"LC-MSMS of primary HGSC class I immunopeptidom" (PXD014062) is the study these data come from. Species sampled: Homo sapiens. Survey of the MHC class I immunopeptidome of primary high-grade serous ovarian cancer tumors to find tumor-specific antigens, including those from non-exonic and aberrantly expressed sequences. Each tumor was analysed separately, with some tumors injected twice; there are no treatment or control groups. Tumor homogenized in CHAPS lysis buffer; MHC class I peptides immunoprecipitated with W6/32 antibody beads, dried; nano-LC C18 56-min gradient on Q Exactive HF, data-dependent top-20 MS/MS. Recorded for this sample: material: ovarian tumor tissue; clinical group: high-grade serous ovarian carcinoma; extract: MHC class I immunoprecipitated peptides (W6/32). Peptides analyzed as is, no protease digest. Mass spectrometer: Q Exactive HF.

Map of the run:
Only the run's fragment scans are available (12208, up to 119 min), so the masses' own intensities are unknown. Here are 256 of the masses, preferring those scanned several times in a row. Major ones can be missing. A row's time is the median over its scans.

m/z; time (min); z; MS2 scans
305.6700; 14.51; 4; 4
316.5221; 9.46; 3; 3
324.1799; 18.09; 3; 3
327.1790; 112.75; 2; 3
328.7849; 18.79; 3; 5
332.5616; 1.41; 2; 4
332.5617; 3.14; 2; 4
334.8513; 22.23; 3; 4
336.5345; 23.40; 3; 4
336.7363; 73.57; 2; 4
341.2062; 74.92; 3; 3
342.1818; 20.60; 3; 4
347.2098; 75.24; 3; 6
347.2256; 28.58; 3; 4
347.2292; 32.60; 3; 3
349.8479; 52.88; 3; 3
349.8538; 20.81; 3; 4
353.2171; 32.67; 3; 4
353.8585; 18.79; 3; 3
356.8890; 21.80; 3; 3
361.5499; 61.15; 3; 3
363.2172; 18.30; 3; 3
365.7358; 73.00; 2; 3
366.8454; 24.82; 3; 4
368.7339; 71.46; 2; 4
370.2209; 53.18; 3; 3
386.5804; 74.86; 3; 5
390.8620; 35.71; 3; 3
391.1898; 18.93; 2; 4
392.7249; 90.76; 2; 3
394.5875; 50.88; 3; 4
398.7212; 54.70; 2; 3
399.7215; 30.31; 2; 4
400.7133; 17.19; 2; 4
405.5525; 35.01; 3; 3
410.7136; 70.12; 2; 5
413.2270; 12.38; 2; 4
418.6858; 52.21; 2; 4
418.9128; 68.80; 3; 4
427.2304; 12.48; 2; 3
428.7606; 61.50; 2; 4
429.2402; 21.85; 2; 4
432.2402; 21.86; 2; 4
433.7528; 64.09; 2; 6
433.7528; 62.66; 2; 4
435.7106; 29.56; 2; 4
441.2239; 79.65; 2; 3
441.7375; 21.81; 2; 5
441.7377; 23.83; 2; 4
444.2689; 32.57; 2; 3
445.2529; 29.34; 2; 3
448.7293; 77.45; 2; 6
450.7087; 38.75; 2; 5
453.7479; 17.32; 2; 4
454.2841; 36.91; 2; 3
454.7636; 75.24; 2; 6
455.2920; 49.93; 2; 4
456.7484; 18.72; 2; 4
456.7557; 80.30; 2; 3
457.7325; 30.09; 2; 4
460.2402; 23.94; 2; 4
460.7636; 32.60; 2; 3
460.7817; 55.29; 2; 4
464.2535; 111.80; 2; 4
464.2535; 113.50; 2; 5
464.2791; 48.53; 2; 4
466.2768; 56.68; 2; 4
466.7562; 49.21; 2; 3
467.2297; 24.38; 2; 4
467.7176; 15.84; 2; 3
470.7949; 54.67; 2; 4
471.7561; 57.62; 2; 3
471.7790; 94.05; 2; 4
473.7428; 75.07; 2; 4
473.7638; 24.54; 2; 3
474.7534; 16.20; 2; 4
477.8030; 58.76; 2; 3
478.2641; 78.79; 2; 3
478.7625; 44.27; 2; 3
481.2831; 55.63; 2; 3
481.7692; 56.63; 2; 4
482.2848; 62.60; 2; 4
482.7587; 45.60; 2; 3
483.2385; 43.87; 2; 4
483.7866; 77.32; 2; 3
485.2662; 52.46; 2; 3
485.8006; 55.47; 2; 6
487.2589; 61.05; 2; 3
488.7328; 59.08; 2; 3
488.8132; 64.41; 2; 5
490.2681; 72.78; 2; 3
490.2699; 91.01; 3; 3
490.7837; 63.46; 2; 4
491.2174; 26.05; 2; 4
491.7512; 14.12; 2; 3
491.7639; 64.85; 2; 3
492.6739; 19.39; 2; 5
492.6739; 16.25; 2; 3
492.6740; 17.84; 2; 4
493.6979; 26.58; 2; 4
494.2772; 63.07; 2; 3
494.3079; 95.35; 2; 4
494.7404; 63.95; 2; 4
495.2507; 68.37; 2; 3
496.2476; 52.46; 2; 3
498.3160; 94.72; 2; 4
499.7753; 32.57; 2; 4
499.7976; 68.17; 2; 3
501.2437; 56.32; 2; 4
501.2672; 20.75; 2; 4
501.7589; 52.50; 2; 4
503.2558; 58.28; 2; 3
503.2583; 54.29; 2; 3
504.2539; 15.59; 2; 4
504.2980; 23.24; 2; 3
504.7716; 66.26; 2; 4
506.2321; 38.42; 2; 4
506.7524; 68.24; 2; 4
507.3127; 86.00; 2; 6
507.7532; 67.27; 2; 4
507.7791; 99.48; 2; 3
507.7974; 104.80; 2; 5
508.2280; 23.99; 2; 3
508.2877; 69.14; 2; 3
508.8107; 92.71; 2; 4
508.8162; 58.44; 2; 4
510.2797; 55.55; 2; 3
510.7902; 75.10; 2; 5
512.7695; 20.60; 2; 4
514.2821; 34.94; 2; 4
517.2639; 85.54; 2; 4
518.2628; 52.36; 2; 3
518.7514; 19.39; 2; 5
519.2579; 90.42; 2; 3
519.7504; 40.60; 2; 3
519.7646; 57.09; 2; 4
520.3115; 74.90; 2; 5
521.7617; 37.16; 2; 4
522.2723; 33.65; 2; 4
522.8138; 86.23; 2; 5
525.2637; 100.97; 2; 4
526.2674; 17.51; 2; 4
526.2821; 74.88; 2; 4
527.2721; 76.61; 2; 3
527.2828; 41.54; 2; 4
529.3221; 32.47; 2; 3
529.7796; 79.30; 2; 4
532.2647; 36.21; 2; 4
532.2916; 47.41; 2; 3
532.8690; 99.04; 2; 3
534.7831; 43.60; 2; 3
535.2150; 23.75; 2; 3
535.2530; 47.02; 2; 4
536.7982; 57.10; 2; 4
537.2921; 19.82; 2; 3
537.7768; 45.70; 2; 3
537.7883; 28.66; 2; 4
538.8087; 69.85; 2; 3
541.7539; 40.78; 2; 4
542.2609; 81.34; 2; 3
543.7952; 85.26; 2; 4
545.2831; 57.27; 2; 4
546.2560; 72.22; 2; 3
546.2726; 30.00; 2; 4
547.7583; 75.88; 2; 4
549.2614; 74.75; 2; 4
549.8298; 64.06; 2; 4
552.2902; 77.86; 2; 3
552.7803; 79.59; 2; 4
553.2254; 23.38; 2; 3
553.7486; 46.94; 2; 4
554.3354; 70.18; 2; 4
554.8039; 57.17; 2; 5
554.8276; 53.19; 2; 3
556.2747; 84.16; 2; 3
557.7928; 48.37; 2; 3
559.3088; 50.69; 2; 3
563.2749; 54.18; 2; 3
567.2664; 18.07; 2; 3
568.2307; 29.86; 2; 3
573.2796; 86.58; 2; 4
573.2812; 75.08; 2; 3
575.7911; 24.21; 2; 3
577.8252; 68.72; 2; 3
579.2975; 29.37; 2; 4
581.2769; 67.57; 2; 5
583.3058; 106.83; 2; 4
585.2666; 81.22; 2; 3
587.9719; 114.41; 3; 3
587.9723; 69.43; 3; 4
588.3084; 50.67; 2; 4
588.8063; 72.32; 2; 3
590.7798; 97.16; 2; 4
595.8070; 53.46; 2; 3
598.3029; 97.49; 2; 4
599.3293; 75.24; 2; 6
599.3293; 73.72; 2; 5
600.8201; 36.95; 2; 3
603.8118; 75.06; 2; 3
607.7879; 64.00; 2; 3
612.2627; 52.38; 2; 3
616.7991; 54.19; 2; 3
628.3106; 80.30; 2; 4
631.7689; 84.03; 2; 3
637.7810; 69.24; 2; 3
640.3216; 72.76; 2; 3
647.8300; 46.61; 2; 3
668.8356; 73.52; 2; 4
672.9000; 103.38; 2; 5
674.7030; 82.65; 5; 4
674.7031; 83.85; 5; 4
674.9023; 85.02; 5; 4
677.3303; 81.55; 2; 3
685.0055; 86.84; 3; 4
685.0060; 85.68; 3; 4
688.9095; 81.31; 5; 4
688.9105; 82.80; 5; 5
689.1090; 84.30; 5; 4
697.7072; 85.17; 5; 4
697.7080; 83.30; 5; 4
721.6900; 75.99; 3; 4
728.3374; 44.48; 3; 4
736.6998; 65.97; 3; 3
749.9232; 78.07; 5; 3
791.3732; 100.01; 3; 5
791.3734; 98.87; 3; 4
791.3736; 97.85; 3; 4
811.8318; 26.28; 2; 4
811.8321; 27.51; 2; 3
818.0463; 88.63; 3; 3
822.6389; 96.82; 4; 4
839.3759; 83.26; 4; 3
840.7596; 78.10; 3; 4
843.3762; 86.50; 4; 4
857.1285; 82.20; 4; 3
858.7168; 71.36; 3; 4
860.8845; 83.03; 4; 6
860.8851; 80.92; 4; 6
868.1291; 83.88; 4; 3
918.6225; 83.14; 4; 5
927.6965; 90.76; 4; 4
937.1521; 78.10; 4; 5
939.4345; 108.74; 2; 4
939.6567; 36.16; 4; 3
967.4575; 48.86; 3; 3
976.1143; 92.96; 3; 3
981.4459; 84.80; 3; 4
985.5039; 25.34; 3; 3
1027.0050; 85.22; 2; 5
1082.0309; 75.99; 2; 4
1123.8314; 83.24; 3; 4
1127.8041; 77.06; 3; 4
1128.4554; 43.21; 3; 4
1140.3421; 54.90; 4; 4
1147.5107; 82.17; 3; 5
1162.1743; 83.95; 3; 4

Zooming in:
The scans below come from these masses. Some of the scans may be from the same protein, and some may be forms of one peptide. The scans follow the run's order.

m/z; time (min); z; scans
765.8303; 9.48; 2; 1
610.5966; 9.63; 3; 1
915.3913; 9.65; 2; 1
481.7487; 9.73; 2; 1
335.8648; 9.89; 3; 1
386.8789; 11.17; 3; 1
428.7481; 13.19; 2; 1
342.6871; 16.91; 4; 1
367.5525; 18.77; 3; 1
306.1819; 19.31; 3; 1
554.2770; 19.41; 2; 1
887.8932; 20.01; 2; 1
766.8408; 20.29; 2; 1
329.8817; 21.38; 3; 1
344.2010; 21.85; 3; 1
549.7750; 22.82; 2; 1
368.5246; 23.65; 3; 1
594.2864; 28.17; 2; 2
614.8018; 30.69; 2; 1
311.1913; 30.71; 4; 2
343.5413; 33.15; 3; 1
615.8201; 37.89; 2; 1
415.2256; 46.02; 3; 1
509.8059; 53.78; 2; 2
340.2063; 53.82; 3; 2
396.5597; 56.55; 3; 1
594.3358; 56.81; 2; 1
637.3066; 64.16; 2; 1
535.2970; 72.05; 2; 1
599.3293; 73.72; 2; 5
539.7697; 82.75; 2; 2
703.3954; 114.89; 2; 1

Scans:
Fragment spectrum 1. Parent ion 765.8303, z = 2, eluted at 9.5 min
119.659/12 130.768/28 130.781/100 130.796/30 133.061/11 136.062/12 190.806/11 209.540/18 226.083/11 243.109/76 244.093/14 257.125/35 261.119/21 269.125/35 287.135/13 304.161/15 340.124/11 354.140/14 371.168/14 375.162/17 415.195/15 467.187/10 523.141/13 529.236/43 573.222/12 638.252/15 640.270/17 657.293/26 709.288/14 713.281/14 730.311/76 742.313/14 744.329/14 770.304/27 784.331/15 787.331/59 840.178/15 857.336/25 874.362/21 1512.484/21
Matches:
1. ASQQNQSGPSGNNQN (0.99)
From: TAR DNA-binding protein 43 (TARDBP, Q13148)
Explained peaks:
ion	m/z
y1+	133.06
y2-H2O+	243.11
y2-NH3+	244.09
internal QQ	257.13
y2+	261.12
b3-H2O+	269.13
b3+	287.14
internal QQN	371.17
y3+	375.16
b4+	415.20
b5+	529.24
b6-NH3+	640.27
b6+	657.29
y7-NH3+	713.28
y7+	730.31
b7+	744.33
y8-NH3+	770.30
y8+	787.33
y9-NH3+	857.34
y9+	874.36

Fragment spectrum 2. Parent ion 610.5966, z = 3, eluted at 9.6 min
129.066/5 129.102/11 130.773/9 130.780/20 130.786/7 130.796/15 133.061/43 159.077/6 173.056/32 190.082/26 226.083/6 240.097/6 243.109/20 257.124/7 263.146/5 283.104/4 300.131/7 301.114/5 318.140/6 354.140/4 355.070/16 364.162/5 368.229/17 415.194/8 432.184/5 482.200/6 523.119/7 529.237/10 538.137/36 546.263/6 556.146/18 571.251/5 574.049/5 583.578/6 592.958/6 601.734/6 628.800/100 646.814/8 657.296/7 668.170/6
Against scan 1, the neutral mass is about 299.12 Da heavier. The peaks in common include scan 1's b4+, b5+, b6+ and y1+.
Matches:
1. ASQQNQSGPSGNNQNQGN (0.90)
From: TAR DNA-binding protein 43 (TARDBP, Q13148)
Explained peaks:
ion	m/z
y1+	133.06
b2+	159.08
y2-NH3+	173.06
y2+	190.08
y3-H2O+	300.13
y3-NH3+	301.11
y3+	318.14
b4+	415.19
y4+	432.18
b5+	529.24
b6+	657.30

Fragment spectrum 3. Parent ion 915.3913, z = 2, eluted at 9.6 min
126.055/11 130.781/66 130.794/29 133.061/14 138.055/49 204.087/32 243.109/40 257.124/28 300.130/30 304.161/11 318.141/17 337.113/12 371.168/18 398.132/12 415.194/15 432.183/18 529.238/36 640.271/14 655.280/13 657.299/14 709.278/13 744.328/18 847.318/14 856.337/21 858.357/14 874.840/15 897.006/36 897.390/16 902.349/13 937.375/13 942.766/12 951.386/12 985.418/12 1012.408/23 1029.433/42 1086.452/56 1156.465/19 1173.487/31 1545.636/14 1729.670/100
Same neutral mass as scan 2, in a different charge state and at about the same time. Shared peaks include that scan's b4+, b5+, b6+, y1+, y3+ and y4+.
Matches:
1. ASQQNQSGPSGNNQNQGN (0.99)
From: TAR DNA-binding protein 43 (TARDBP, Q13148)
Explained peaks:
ion	m/z
y1+	133.06
y3-H2O+	300.13
y3+	318.14
internal QQN	371.17
b4+	415.19
y4+	432.18
b5+	529.24
b6-NH3+	640.27
b6+	657.30
b7+	744.33
y10-NH3+	1012.41
y10+	1029.43
y11+	1086.45
y12-NH3+	1156.47
y12+	1173.49

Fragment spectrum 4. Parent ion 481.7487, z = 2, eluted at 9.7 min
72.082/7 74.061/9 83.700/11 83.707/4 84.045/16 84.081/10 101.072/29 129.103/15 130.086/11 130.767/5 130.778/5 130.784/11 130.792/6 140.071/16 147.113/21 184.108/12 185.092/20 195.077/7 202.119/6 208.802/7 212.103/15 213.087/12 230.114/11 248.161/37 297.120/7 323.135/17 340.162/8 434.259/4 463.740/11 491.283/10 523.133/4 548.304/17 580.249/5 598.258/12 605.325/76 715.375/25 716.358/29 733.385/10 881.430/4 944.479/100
Matches:
1. QTQGGGSVTK (0.99)
From: Prelamin-A/C (LMNA, P02545)
Explained peaks:
ion	m/z
imm(V)	72.08
imm(T)	74.06
imm(Q-NH3)	84.05
imm(K-NH3)	84.08
a1+	101.07
y1-H2O+	129.10
y1-NH3+	130.09
y1+	147.11
a2+	202.12
b2-H2O+	212.10
b2-NH3+	213.09
b2+	230.11
y2+	248.16
b3-H2O+	340.16
y4+	434.26
y5+	491.28
y6+	548.30
b7-H2O+	598.26
y7+	605.33
y8-H2O+	715.38
y8-NH3+	716.36
y8+	733.39

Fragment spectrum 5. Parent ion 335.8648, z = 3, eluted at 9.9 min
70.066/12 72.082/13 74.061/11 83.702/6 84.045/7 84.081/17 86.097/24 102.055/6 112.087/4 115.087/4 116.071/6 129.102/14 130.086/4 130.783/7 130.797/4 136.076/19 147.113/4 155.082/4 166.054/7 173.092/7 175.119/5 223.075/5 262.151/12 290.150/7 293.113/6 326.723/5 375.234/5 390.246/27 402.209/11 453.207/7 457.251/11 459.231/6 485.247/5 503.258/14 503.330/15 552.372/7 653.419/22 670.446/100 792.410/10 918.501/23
Matches:
1. SRTGTLSRK (0.99)
From: ABI gene family member 3 (ABI3, Q9P2A4)
Explained peaks:
ion	m/z
y1++	74.06
imm(K-NH3)	84.08
imm(L/I)	86.10
imm(R-NH3)	112.09
y1-H2O+	129.10
y1-NH3+	130.09
y1+	147.11
y3+	390.25
b4+	402.21
b5-H2O+	485.25
b5+	503.26
y4+	503.33

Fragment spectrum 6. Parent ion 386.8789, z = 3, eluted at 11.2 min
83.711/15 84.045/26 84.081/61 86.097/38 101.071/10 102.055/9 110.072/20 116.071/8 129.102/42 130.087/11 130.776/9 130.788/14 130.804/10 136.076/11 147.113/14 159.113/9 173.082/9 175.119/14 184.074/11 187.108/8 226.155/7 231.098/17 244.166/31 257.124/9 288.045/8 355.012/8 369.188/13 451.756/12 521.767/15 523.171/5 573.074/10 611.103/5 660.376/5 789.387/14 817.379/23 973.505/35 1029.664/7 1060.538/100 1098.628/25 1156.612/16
Matches:
1. QQIETQQRK (0.90)
From: Structural maintenance of chromosomes protein 3 (SMC3, Q9UQE7)
Explained peaks:
ion	m/z
imm(E-H2O)	84.05
imm(K-NH3)	84.08
imm(L/I)	86.10
a1+	101.07
imm(E)	102.06
y1-H2O+	129.10
y1-NH3+	130.09
y1+	147.11
b2+	257.12
y7++	451.76
y5+	660.38

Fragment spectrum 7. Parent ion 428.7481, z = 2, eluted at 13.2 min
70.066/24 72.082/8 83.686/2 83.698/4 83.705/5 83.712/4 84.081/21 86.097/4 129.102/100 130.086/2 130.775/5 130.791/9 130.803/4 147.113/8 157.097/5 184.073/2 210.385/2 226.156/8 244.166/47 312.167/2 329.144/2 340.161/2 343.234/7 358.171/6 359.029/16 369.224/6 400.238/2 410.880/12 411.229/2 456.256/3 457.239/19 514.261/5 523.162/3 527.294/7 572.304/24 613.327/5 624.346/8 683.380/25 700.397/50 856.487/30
Matches:
1. GVKGGDVPK (0.99)
From: CapZ-interacting protein (RCSD1, Q6JBY9)
Explained peaks:
ion	m/z
imm(P)	70.07
imm(V)	72.08
imm(K-NH3)	84.08
a2+	129.10
y1-NH3+	130.09
y1+	147.11
b2+	157.10
y2-H2O+	226.16
y2+	244.17
y3+	343.23
internal KGGD	358.17
y8++	400.24
b6+	514.26
y6+	572.30
b7+	613.33
y7+	700.40
p+	856.49
Apparently also in the isolation window: SSGPASPPR, charge 2, m/z 428.22; its peaks: b4+ 329.14, y3+ 369.22, y4+ 456.26, y5+ 527.29, y6+ 624.35

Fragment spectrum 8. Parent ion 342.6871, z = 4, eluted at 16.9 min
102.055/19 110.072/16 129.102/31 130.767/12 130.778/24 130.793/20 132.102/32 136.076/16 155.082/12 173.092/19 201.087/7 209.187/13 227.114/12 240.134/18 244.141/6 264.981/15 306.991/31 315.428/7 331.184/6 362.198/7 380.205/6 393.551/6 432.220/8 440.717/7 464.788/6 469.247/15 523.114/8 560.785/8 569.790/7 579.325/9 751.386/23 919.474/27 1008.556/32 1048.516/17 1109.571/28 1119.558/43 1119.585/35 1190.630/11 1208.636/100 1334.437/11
Matches:
1. AEKREHEKEVL (0.90)
From: Stathmin (STMN1, P16949)
Explained peaks:
ion	m/z
imm(E)	102.06
imm(H)	110.07
y1+	132.10
a2+	173.09
b2+	201.09
b7++	440.72
b6+	751.39
b9-H2O+	1119.56

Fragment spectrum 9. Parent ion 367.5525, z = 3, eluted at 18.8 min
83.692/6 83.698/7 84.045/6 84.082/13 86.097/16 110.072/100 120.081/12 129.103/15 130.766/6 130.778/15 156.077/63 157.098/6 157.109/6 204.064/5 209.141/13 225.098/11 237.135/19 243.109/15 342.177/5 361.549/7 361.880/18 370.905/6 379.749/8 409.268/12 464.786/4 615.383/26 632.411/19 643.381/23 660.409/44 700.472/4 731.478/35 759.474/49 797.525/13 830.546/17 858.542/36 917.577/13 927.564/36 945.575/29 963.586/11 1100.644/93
Matches:
1. RRLPHVVSH (0.99)
From: Transformation/transcription domain-associated protein (TRRAP, Q9Y4A5)
Explained peaks:
ion	m/z
imm(L/I)	86.10
imm(H)	110.07
y1+	156.08
b2++	157.11
internal HV-CO	209.14
y2-H2O+	225.10
internal HV	237.14
y2+	243.11
y3+	342.18
p-H2O+++	361.55
p-NH3+++	361.88
b3-NH3+	409.27
a5+	632.41
b5-NH3+	643.38
b5+	660.41
a6+	731.48
b6+	759.47
a7+	830.55
b7+	858.54
a8+	917.58
b8-H2O+	927.56
b8+	945.58
p+	1100.64

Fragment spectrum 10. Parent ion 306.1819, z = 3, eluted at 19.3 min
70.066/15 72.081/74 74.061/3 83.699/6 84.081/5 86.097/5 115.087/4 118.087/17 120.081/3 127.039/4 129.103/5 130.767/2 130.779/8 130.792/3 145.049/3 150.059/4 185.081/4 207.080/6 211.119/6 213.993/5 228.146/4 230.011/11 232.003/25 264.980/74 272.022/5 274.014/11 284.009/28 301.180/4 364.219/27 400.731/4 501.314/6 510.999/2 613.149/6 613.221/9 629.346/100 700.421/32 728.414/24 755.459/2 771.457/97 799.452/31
Matches:
1. ARTSGRVAV (0.99)
From: Prelamin-A/C (LMNA, P02545)
Explained peaks:
ion	m/z
imm(V)	72.08
imm(T)	74.06
y1+	118.09
b2-NH3+	211.12
b2+	228.15
y5+	501.31
b6+	629.35
a7+	700.42
b7+	728.41
a8+	771.46
b8+	799.45

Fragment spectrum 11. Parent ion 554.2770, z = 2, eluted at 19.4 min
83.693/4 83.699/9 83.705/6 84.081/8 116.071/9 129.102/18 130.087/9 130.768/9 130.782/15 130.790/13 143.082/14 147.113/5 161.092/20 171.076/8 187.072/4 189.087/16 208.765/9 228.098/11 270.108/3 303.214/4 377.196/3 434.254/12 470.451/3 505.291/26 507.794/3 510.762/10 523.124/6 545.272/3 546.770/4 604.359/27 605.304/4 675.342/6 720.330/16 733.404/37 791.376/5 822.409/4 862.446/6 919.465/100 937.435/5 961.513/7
Matches:
1. STGEEVAMRK (0.99)
From: Prelamin-A/C (LMNA, P02545)
Explained peaks:
ion	m/z
imm(K-NH3)	84.08
y1-H2O+	129.10
y1-NH3+	130.09
y1+	147.11
a2+	161.09
b2-H2O+	171.08
internal GE	187.07
b2+	189.09
b3-H2O+	228.10
y2+	303.21
y3+	434.25
y4+	505.29
y9++	510.76
p-H2O++	545.27
y5+	604.36
y6+	733.40
y7+	862.45
y8+	919.47

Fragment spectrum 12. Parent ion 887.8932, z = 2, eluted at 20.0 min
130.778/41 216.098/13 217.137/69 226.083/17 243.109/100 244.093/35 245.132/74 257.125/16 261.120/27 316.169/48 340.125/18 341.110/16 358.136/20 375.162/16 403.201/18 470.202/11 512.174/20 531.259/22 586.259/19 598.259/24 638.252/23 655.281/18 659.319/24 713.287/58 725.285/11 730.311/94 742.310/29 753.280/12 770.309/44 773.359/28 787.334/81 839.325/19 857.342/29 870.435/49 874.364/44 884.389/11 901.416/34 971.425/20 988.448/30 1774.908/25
Against scan 1, this peptide measures about 244.13 Da heavier. Recurring here: that scan's y2+, y3+, y7+, y8+ and y9+. Shifted by that mass: scan 1's b3+ to 531.26 (b5+ here), b4+ to 659.32 (b6+ here), b5+ to 773.36 (b7+ here), b6+ to 901.42 (b8+ here), b7+ to 988.45 (b9+ here).
Matches:
1. MLASQQNQSGPSGNNQN (0.99)
From: TAR DNA-binding protein 43 (TARDBP, Q13148)
Explained peaks:
ion	m/z
internal SQ	216.10
a2+	217.14
y2-H2O+	243.11
y2-NH3+	244.09
b2+	245.13
internal QQ	257.13
y2+	261.12
b3+	316.17
y3-NH3+	358.14
y3+	375.16
b4+	403.20
internal PSGNN	470.20
b5+	531.26
internal PSGNNQ	598.26
b6+	659.32
y7-NH3+	713.29
y7+	730.31
y8-NH3+	770.31
b7+	773.36
y8+	787.33
y9-NH3+	857.34
y9+	874.36
b8-NH3+	884.39
b8+	901.42
b9-NH3+	971.43
b9+	988.45

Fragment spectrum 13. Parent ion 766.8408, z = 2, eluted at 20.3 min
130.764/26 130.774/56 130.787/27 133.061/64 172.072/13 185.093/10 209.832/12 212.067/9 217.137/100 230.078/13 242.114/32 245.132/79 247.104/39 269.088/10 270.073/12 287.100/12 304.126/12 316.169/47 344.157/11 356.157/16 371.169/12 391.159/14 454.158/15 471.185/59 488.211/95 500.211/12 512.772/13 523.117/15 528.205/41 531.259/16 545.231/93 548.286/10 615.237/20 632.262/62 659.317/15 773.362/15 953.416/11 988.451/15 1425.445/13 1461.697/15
Compared with scan 12, the neutral mass is about 242.10 Da lighter. Recurring here: scan 12's b2+, b3+, b5+, b6+, b7+ and b9+. Shifted by that mass: scan 12's y3+ to 133.06 (y1+ here), y7+ to 488.21 (y5+ here), y8+ to 545.23 (y6+ here), y9+ to 632.26 (y7+ here).
Matches:
1. MLASQQNQSGPSGNN (0.99)
From: TAR DNA-binding protein 43 (TARDBP, Q13148)
Explained peaks:
ion	m/z
y1+	133.06
internal GN	172.07
internal PS	185.09
a2+	217.14
y2-NH3+	230.08
internal SGP	242.11
b2+	245.13
y2+	247.10
y3-NH3+	287.10
y3+	304.13
b3+	316.17
internal SQQ	344.16
internal PSGN	356.16
internal QQN	371.17
y4+	391.16
y5-NH3+	471.19
y5+	488.21
y6-NH3+	528.21
b5+	531.26
y6+	545.23
y7-NH3+	615.24
y7+	632.26
b6+	659.32
b7+	773.36
b9+	988.45

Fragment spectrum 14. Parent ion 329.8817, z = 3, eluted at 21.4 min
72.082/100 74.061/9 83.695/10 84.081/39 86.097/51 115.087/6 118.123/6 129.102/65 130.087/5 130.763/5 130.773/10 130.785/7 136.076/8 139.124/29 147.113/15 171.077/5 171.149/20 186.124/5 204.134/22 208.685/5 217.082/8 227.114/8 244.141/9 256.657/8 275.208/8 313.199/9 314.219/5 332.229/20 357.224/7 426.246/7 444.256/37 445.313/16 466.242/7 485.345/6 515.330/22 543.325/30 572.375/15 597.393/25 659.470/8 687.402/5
Matches:
1. SRISVIKGK (0.99)
From: Jerky protein homolog-like (JRKL, Q9Y4A0)
Explained peaks:
ion	m/z
imm(V)	72.08
y1++	74.06
imm(K-NH3)	84.08
imm(L/I)	86.10
y1-H2O+	129.10
y1-NH3+	130.09
y1+	147.11
y2-H2O+	186.12
y2+	204.13
b2-NH3+	227.11
b2+	244.14
y3-H2O+	314.22
y3+	332.23
b3+	357.22
b4-H2O+	426.25
b4+	444.26
y4+	445.31
a5+	515.33
b5+	543.33

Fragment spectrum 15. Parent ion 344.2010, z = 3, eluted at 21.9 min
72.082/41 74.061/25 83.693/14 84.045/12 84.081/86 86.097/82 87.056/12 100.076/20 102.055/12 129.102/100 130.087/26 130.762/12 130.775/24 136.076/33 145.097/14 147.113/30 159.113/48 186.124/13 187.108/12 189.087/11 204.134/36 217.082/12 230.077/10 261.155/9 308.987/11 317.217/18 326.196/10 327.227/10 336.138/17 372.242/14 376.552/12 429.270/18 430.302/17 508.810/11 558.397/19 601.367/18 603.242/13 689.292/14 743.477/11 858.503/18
Matches:
1. ATDNAKIIGK (0.99)
From: DNA repair protein REV1 (REV1, Q9UBZ9)
Explained peaks:
ion	m/z
y1++	74.06
imm(K-NH3)	84.08
imm(L/I)	86.10
imm(N)	87.06
y1-H2O+	129.10
y1-NH3+	130.09
a2+	145.10
y1+	147.11
y3++	159.11
y2-H2O+	186.12
y2-NH3+	187.11
y2+	204.13
y3+	317.22
y7++	372.24
y4+	430.30
y5+	558.40
y7+	743.48
y8+	858.50

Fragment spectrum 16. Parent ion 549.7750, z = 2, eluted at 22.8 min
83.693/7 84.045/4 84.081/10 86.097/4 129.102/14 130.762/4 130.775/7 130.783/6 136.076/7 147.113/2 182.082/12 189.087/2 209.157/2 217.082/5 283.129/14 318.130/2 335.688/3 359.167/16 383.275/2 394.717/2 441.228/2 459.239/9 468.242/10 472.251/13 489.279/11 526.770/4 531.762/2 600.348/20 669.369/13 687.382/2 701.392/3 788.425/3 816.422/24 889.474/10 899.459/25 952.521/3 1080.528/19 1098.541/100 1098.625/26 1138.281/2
Matches:
1. RSDLKSETY (0.99)
From: Sterile alpha motif domain-containing protein 9-like (SAMD9L, Q8IVG5)
Explained peaks:
ion	m/z
imm(E-H2O)	84.05
imm(K-NH3)	84.08
imm(L/I)	86.10
imm(Y)	136.08
y1+	182.08
y2+	283.13
internal SET	318.13
b3+	359.17
b8++	459.24
b4+	472.25
b5+	600.35
b6-H2O+	669.37
b6+	687.38
a7+	788.43
b7+	816.42
b8-H2O+	899.46
p+	1098.54

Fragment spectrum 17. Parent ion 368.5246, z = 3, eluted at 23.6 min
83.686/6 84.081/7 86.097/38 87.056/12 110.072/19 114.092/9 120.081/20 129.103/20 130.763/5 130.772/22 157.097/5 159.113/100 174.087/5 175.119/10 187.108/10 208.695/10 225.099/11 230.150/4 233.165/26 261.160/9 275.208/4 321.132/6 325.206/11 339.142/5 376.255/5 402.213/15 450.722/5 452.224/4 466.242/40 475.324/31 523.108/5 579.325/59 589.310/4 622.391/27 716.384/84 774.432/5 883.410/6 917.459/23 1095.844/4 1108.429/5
Matches:
1. SVNSHIYQR (0.99)
From: Sterile alpha motif domain-containing protein 9-like (SAMD9L, Q8IVG5)
Explained peaks:
ion	m/z
imm(L/I)	86.10
imm(N)	87.06
imm(H)	110.07
a2+	159.11
y1+	175.12
b2+	187.11
internal SH	225.10
internal NSH-H2O	321.13
internal NSH	339.14
y6++	402.21
y7-NH3++	450.72
internal NSHI	452.22
y3+	466.24
y4+	579.33
y5+	716.38
y7+	917.46

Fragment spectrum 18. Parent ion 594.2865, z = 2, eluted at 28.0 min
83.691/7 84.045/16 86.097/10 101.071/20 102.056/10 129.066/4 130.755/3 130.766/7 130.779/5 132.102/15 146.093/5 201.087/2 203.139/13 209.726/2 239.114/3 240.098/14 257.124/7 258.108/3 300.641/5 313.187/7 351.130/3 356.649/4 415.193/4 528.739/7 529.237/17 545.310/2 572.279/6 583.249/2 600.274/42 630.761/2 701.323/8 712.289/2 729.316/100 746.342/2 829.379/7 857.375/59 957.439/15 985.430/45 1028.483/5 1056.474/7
Matches:
1. REENAEQQAL (0.99)
From: Structural maintenance of chromosomes protein 3 (SMC3, Q9UQE7)
Explained peaks:
ion	m/z
imm(E-H2O)	84.05
imm(L/I)	86.10
imm(Q)	101.07
imm(E)	102.06
y1+	132.10
internal AE	201.09
y2+	203.14
internal EQ-H2O	240.10
internal QQ	257.12
internal EQ	258.11
b5++	300.64
y3-H2O+	313.19
b6-NH3++	356.65
b3+	415.19
b9++	528.74
b4+	529.24
a5+	572.28
b5-NH3+	583.25
b5+	600.27
a6+	701.32
b6-NH3+	712.29
b6+	729.32
a7+	829.38
b7+	857.38
a8+	957.44
b8+	985.43
a9+	1028.48
b9+	1056.47

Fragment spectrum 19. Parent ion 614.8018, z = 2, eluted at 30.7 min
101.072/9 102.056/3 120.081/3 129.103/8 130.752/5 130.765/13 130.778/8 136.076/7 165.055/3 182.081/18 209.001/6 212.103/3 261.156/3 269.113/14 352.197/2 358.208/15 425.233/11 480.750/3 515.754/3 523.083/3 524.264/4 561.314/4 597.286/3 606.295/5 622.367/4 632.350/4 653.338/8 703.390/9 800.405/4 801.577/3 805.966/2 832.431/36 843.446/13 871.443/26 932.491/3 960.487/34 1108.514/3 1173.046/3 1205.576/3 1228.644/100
Matches:
1. KRFEAAEQSY (0.99)
From: Protein O-mannosyl-transferase TMTC4 (TMTC4, Q5T4D3)
Explained peaks:
ion	m/z
imm(Q)	101.07
imm(E)	102.06
imm(F)	120.08
imm(Y)	136.08
y1+	182.08
y2+	269.11
b6++	352.20
b8++	480.75
b9-NH3++	515.75
b9++	524.26
b4+	561.31
b5+	632.35
b6+	703.39
b7+	832.43
a8+	932.49
b8+	960.49

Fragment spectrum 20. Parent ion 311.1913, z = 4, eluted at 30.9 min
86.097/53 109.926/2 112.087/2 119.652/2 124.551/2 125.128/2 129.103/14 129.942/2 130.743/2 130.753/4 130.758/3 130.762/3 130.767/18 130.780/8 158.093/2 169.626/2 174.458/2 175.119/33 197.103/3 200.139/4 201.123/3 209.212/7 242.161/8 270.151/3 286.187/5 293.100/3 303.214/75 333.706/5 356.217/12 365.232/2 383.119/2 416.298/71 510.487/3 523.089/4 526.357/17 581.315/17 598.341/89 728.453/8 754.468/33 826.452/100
Matches:
1. GRIRDIDLKR (0.99)
From: Serine/arginine-rich splicing factor 5 (SRSF5, Q13243)
Explained peaks:
ion	m/z
imm(L/I)	86.10
imm(R-NH3)	112.09
y1-NH3+	158.09
y1+	175.12
b2-NH3+	197.10
y3-NH3++	200.14
b4++	242.16
y2-NH3+	286.19
y2+	303.21
b6++	356.22
y3+	416.30
b5-NH3+	581.32
b5+	598.34
b7+	826.45

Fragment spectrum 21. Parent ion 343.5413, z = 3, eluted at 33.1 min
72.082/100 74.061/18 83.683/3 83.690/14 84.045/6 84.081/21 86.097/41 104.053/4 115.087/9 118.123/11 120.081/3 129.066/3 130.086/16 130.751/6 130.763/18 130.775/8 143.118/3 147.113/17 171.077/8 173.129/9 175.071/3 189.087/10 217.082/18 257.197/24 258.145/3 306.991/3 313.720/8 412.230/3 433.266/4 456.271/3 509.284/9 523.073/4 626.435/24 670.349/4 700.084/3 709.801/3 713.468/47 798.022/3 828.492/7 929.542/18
Matches:
1. VTDSPRILK (0.99)
From: Protein DOP1B (DOP1B, Q9Y3R5)
Explained peaks:
ion	m/z
imm(V)	72.08
y1++	74.06
imm(K-NH3)	84.08
imm(L/I)	86.10
y1-NH3+	130.09
y1+	147.11
a2+	173.13
internal TD-CO	189.09
internal TD	217.08
y5++	313.72
y8-H2O++	456.27
y5+	626.44
y6+	713.47
y7+	828.49
y8+	929.54

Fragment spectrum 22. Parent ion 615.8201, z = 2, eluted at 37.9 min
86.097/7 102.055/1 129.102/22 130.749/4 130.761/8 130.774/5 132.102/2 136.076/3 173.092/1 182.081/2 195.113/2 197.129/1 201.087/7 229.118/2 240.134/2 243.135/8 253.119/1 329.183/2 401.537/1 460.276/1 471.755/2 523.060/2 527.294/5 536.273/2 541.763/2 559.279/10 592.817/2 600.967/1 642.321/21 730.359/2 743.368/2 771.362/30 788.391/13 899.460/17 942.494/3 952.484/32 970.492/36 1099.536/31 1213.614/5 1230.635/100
Matches:
1. RELQDEKAEL (0.99)
From: RUN and FYVE domain-containing protein 1 (RUFY1, Q96T51)
Explained peaks:
ion	m/z
imm(L/I)	86.10
imm(E)	102.06
y1+	132.10
internal AE-CO	173.09
internal AE	201.09
y2-H2O+	243.14
internal EKA	329.18
y4+	460.28
b4+	527.29
b9-NH3++	541.76
b5+	642.32
a6+	743.37
b6+	771.36
b7+	899.46
a8+	942.49
b8-H2O+	952.48
b8+	970.49
b9+	1099.54
p+	1230.64

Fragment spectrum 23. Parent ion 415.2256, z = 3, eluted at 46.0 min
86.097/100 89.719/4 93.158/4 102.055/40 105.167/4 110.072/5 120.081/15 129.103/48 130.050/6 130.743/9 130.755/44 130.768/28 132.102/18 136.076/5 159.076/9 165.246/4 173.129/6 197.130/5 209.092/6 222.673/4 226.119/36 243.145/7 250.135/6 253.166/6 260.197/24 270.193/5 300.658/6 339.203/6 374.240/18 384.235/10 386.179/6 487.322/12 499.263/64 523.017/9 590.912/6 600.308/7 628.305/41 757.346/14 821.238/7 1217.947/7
Matches:
1. IRNDEELNKL (0.99)
From: Histone H2A type 1-B/E (H2AC4, P04908) (or a close relative)
Explained peaks:
ion	m/z
imm(L/I)	86.10
imm(E)	102.06
y1+	132.10
internal NK	243.15
b4++	250.14
b2-NH3+	253.17
y2+	260.20
b2+	270.19
y3+	374.24
b3+	384.24
internal RND	386.18
y4+	487.32
b4+	499.26
a5+	600.31
b5+	628.31
b6+	757.35

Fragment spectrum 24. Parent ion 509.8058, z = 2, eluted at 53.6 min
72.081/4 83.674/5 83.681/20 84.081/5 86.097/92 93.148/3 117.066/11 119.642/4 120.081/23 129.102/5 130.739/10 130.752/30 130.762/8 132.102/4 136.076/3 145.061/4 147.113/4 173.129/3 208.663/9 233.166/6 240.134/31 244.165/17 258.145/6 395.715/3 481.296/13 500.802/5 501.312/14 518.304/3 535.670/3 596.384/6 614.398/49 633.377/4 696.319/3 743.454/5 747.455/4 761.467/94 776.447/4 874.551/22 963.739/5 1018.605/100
Matches:
1. GSLFLRTPK (0.98)
From: L-lactate dehydrogenase A chain (LDHA, P00338)
Explained peaks:
ion	m/z
imm(K-NH3)	84.08
imm(L/I)	86.10
a2+	117.07
imm(F)	120.08
y1-H2O+	129.10
b2+	145.06
y1+	147.11
b3-H2O+	240.13
y2+	244.17
b3+	258.15
y8++	481.30
p-H2O++	500.80
y4+	501.31
y5-H2O+	596.38
y5+	614.40
y6-H2O+	743.45
y6+	761.47
y7+	874.55
p+	1018.61

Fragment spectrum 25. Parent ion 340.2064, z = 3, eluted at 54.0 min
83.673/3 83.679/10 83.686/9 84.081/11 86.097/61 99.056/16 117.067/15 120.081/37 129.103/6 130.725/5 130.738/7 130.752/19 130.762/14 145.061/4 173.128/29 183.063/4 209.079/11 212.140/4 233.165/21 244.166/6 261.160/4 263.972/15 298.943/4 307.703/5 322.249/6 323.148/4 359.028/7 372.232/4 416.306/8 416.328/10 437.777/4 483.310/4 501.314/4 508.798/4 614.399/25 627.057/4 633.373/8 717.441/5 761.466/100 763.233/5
The same neutral mass as scan 24, at another charge and at about the same time. Recurring here: that scan's b2+, y2+, y4+, y5+ and y6+.
Matches:
1. GSLFLRTPK (0.99)
From: L-lactate dehydrogenase A chain (LDHA, P00338)
Explained peaks:
ion	m/z
imm(K-NH3)	84.08
imm(L/I)	86.10
a2+	117.07
imm(F)	120.08
y1-H2O+	129.10
b2+	145.06
internal LF-CO	233.17
y2+	244.17
internal LF	261.16
y5++	307.70
y6-H2O++	372.23
y7++	437.78
y4+	501.31
y5+	614.40
y6+	761.47

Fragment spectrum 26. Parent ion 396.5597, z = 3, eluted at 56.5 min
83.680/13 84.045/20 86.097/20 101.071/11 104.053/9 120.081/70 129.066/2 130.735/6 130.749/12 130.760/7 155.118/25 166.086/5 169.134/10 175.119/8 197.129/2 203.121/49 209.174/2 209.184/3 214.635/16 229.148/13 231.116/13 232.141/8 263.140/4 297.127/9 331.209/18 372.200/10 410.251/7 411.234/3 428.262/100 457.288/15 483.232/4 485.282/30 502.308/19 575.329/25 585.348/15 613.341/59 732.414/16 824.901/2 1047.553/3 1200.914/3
Matches:
1. SRAGLQFPVGR (0.99)
From: Histone H2A type 1-B/E (H2AC4, P04908) (or a close relative)
Explained peaks:
ion	m/z
imm(Q-NH3)	84.05
imm(L/I)	86.10
imm(Q)	101.07
imm(F)	120.08
internal AG	129.07
internal PV-CO	169.13
y1+	175.12
internal PV	197.13
y4++	214.64
y2+	232.14
y3+	331.21
b4+	372.20
y4-H2O+	410.25
y4-NH3+	411.23
y4+	428.26
a5+	457.29
b5+	485.28
y5+	575.33
a6+	585.35
b6+	613.34

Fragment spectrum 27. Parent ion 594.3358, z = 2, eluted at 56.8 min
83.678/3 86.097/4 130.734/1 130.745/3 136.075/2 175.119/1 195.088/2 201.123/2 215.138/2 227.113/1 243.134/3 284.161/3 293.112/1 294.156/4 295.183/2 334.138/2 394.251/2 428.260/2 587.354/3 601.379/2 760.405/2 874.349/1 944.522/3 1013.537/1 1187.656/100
Matches:
1. SRAGLQFPVGR (0.90)
From: Histone H2A type 1-B/E (H2AC4, P04908) (or a close relative)
Explained peaks:
ion	m/z
imm(L/I)	86.10
y1+	175.12
b2-NH3+	227.11
y4+	428.26
b7+	760.41
y9+	944.52
b10+	1013.54
p+	1187.66

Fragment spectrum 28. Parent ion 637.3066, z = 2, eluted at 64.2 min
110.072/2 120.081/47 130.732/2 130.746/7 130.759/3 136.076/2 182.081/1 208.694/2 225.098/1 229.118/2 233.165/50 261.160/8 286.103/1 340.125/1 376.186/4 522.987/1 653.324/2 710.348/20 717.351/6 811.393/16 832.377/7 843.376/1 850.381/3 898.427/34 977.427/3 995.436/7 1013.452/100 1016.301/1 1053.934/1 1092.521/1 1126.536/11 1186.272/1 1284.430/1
Matches:
1. FLDSTGSRLDY (0.99)
From: eIF5-mimic protein 1 (BZW2, Q9Y6E2)
Explained peaks:
ion	m/z
imm(F)	120.08
imm(Y)	136.08
y1+	182.08
internal LD	229.12
a2+	233.17
b2+	261.16
b3+	376.19
y5+	653.32
y6+	710.35
y7+	811.39
y8+	898.43
y9-H2O+	995.44
y9+	1013.45
b10+	1092.52
y10+	1126.54

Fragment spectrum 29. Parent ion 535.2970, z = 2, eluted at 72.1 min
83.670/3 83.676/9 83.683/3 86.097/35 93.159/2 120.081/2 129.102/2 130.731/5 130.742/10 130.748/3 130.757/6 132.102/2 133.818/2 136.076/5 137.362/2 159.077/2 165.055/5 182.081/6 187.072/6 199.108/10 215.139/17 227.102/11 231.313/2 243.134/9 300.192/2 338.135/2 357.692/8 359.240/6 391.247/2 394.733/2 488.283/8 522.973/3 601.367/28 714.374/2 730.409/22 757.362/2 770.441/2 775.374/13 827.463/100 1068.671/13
Matches:
1. LEPELEARL (0.99)
From: Dolichyl-diphosphooligosaccharide--protein glycosyltransferase subunit 1 (RPN1, P04843)
Explained peaks:
ion	m/z
imm(L/I)	86.10
y1+	132.10
internal EP-CO	199.11
a2+	215.14
internal EP	227.10
b2+	243.13
y3+	359.24
y4+	488.28
y5+	601.37
y6+	730.41
y7+	827.46

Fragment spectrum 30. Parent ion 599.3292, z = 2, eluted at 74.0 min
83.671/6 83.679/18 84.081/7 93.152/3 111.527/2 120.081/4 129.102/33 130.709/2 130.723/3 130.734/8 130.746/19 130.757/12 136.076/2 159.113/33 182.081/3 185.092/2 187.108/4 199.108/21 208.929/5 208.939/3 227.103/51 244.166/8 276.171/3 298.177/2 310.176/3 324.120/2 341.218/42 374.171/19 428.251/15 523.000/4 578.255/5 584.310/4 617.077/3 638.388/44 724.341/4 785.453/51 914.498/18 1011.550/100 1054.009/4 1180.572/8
Matches:
1. SVPEFPLSPPK (0.99)
From: Stathmin (STMN1, P16949)
Explained peaks:
ion	m/z
imm(K-NH3)	84.08
imm(F)	120.08
y1-H2O+	129.10
a2+	159.11
internal SP	185.09
b2+	187.11
internal PE-CO	199.11
internal PE	227.10
y2+	244.17
internal PLS	298.18
y3+	341.22
internal PEF	374.17
y4+	428.25
internal PEFPL	584.31
y6+	638.39
y7+	785.45
y8+	914.50
y9+	1011.55

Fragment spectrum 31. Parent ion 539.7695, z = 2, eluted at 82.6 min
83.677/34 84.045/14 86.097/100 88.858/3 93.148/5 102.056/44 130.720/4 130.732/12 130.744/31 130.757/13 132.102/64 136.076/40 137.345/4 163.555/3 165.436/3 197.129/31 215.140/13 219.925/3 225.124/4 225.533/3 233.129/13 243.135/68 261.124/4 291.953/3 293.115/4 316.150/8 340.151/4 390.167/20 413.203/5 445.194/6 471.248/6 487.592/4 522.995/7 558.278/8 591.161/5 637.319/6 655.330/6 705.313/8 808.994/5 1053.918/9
Matches:
1. IEIDSPYEI (0.90)
From: Dolichyl-diphosphooligosaccharide--protein glycosyltransferase subunit 1 (RPN1, P04843)
Explained peaks:
ion	m/z
imm(E-H2O)	84.05
imm(L/I)	86.10
imm(E)	102.06
y1+	132.10
imm(Y)	136.08
a2+	215.14
b2-H2O+	225.12
internal PY-CO	233.13
b2+	243.14
internal PY	261.12
internal YE	293.12
internal IDS	316.15
internal PYE	390.17
internal IDSP	413.20
internal EIDS	445.19
b4+	471.25
b5+	558.28
b6-H2O+	637.32
b6+	655.33
y6-H2O+	705.31

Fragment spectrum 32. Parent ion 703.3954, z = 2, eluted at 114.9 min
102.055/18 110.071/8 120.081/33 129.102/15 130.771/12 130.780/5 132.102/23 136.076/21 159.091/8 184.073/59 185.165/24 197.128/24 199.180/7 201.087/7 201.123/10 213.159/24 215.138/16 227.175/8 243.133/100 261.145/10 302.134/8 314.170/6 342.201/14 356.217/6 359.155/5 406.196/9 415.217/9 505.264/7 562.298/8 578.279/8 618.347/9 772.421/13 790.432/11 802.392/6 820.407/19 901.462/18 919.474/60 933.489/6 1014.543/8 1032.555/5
Matches:
1. VLEYLTAEILEL (0.99)
From: Histone H2A type 1-B/E (H2AC4, P04908) (or a close relative)
Explained peaks:
ion	m/z
imm(E)	102.06
y1+	132.10
imm(Y)	136.08
a2+	185.17
internal LT-H2O	197.13
internal IL-CO	199.18
internal AE	201.09
b2+	213.16
internal LT	215.14
internal IL	227.18
y2-H2O+	243.13
y2+	261.15
internal TAE	302.13
internal AEI	314.17
b3+	342.20
y3-H2O+	356.22
internal LEY	406.20
internal LTAE	415.22
b4+	505.26
b5+	618.35
b7-H2O+	772.42
b7+	790.43
b8-H2O+	901.46
b8+	919.47
b9-H2O+	1014.54
b9+	1032.56

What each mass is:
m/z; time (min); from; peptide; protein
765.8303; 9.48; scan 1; ASQQNQSGPSGNNQN; TARDBP
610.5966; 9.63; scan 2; ASQQNQSGPSGNNQNQGN; TARDBP
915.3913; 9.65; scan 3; ASQQNQSGPSGNNQNQGN; TARDBP
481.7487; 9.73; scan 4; QTQGGGSVTK; LMNA
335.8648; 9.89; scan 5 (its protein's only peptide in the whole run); SRTGTLSRK; ABI3 (rests on one peptide)
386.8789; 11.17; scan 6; QQIETQQRK; SMC3
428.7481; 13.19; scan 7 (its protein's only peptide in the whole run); GVKGGDVPK; RCSD1 (rests on one peptide)
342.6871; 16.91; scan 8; AEKREHEKEVL; STMN1
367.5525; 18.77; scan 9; RRLPHVVSH; TRRAP
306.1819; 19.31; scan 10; ARTSGRVAV; LMNA
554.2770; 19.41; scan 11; STGEEVAMRK; LMNA
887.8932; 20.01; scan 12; MLASQQNQSGPSGNNQN; TARDBP
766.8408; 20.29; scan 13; MLASQQNQSGPSGNN; TARDBP
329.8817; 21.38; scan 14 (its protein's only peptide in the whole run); SRISVIKGK; JRKL (rests on one peptide)
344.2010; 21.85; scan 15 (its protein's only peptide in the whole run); ATDNAKIIGK; REV1 (rests on one peptide)
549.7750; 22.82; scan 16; RSDLKSETY; SAMD9L
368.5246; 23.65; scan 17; SVNSHIYQR; SAMD9L
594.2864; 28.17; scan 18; REENAEQQAL; SMC3
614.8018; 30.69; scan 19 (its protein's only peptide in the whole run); KRFEAAEQSY; TMTC4 (rests on one peptide)
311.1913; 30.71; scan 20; GRIRDIDLKR; SRSF5
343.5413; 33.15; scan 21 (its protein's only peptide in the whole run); VTDSPRILK; DOP1B (rests on one peptide)
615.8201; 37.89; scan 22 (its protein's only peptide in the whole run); RELQDEKAEL; RUFY1 (rests on one peptide)
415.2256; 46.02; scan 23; IRNDEELNKL; H2AC4 (or a close relative)
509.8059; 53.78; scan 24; GSLFLRTPK; LDHA
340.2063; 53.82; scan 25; GSLFLRTPK; LDHA
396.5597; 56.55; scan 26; SRAGLQFPVGR; H2AC4 (or a close relative)
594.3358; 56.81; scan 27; SRAGLQFPVGR; H2AC4 (or a close relative)
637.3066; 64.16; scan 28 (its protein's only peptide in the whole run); FLDSTGSRLDY; BZW2 (rests on one peptide)
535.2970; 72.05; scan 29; LEPELEARL; RPN1
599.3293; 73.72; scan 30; SVPEFPLSPPK; STMN1
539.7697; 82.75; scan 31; IEIDSPYEI; RPN1
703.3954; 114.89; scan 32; VLEYLTAEILEL; H2AC4 (or a close relative)

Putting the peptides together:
- Scans 1, 2, 3, 12 and 13: 4 peptides of TAR DNA-binding protein 43 (TARDBP, Q13148). These scans cover residues 339-358 of its 414 residues.
- Scans 4, 10 and 11: 3 peptides of Prelamin-A/C (LMNA, P02545). These scans cover residues 408-417, 434-442 and 533-542 of its 664 residues.
- Scans 6 and 18: 2 peptides of Structural maintenance of chromosomes protein 3 (SMC3, Q9UQE7). These scans cover residues 474-483 and 719-727 of its 1217 residues.
- Scans 8 and 30: 2 peptides of Stathmin (STMN1, P16949). These scans cover residues 31-41 and 73-83 of its 149 residues.
- Scans 16 and 17: 2 peptides of Sterile alpha motif domain-containing protein 9-like (SAMD9L, Q8IVG5). These scans cover residues 501-509 and 581-589 of its 1584 residues.
- Scans 23, 26, 27 and 32: 3 peptides of Histone H2A type 1-B/E (H2AC4, P04908). These scans cover residues 20-30, 55-66 and 88-97 of its 130 residues. Each could also come from a close relative.
- Scans 29 and 31: 2 peptides of Dolichyl-diphosphooligosaccharide--protein glycosyltransferase subunit 1 (RPN1, P04843). These scans cover residues 73-81 and 381-389 of its 607 residues.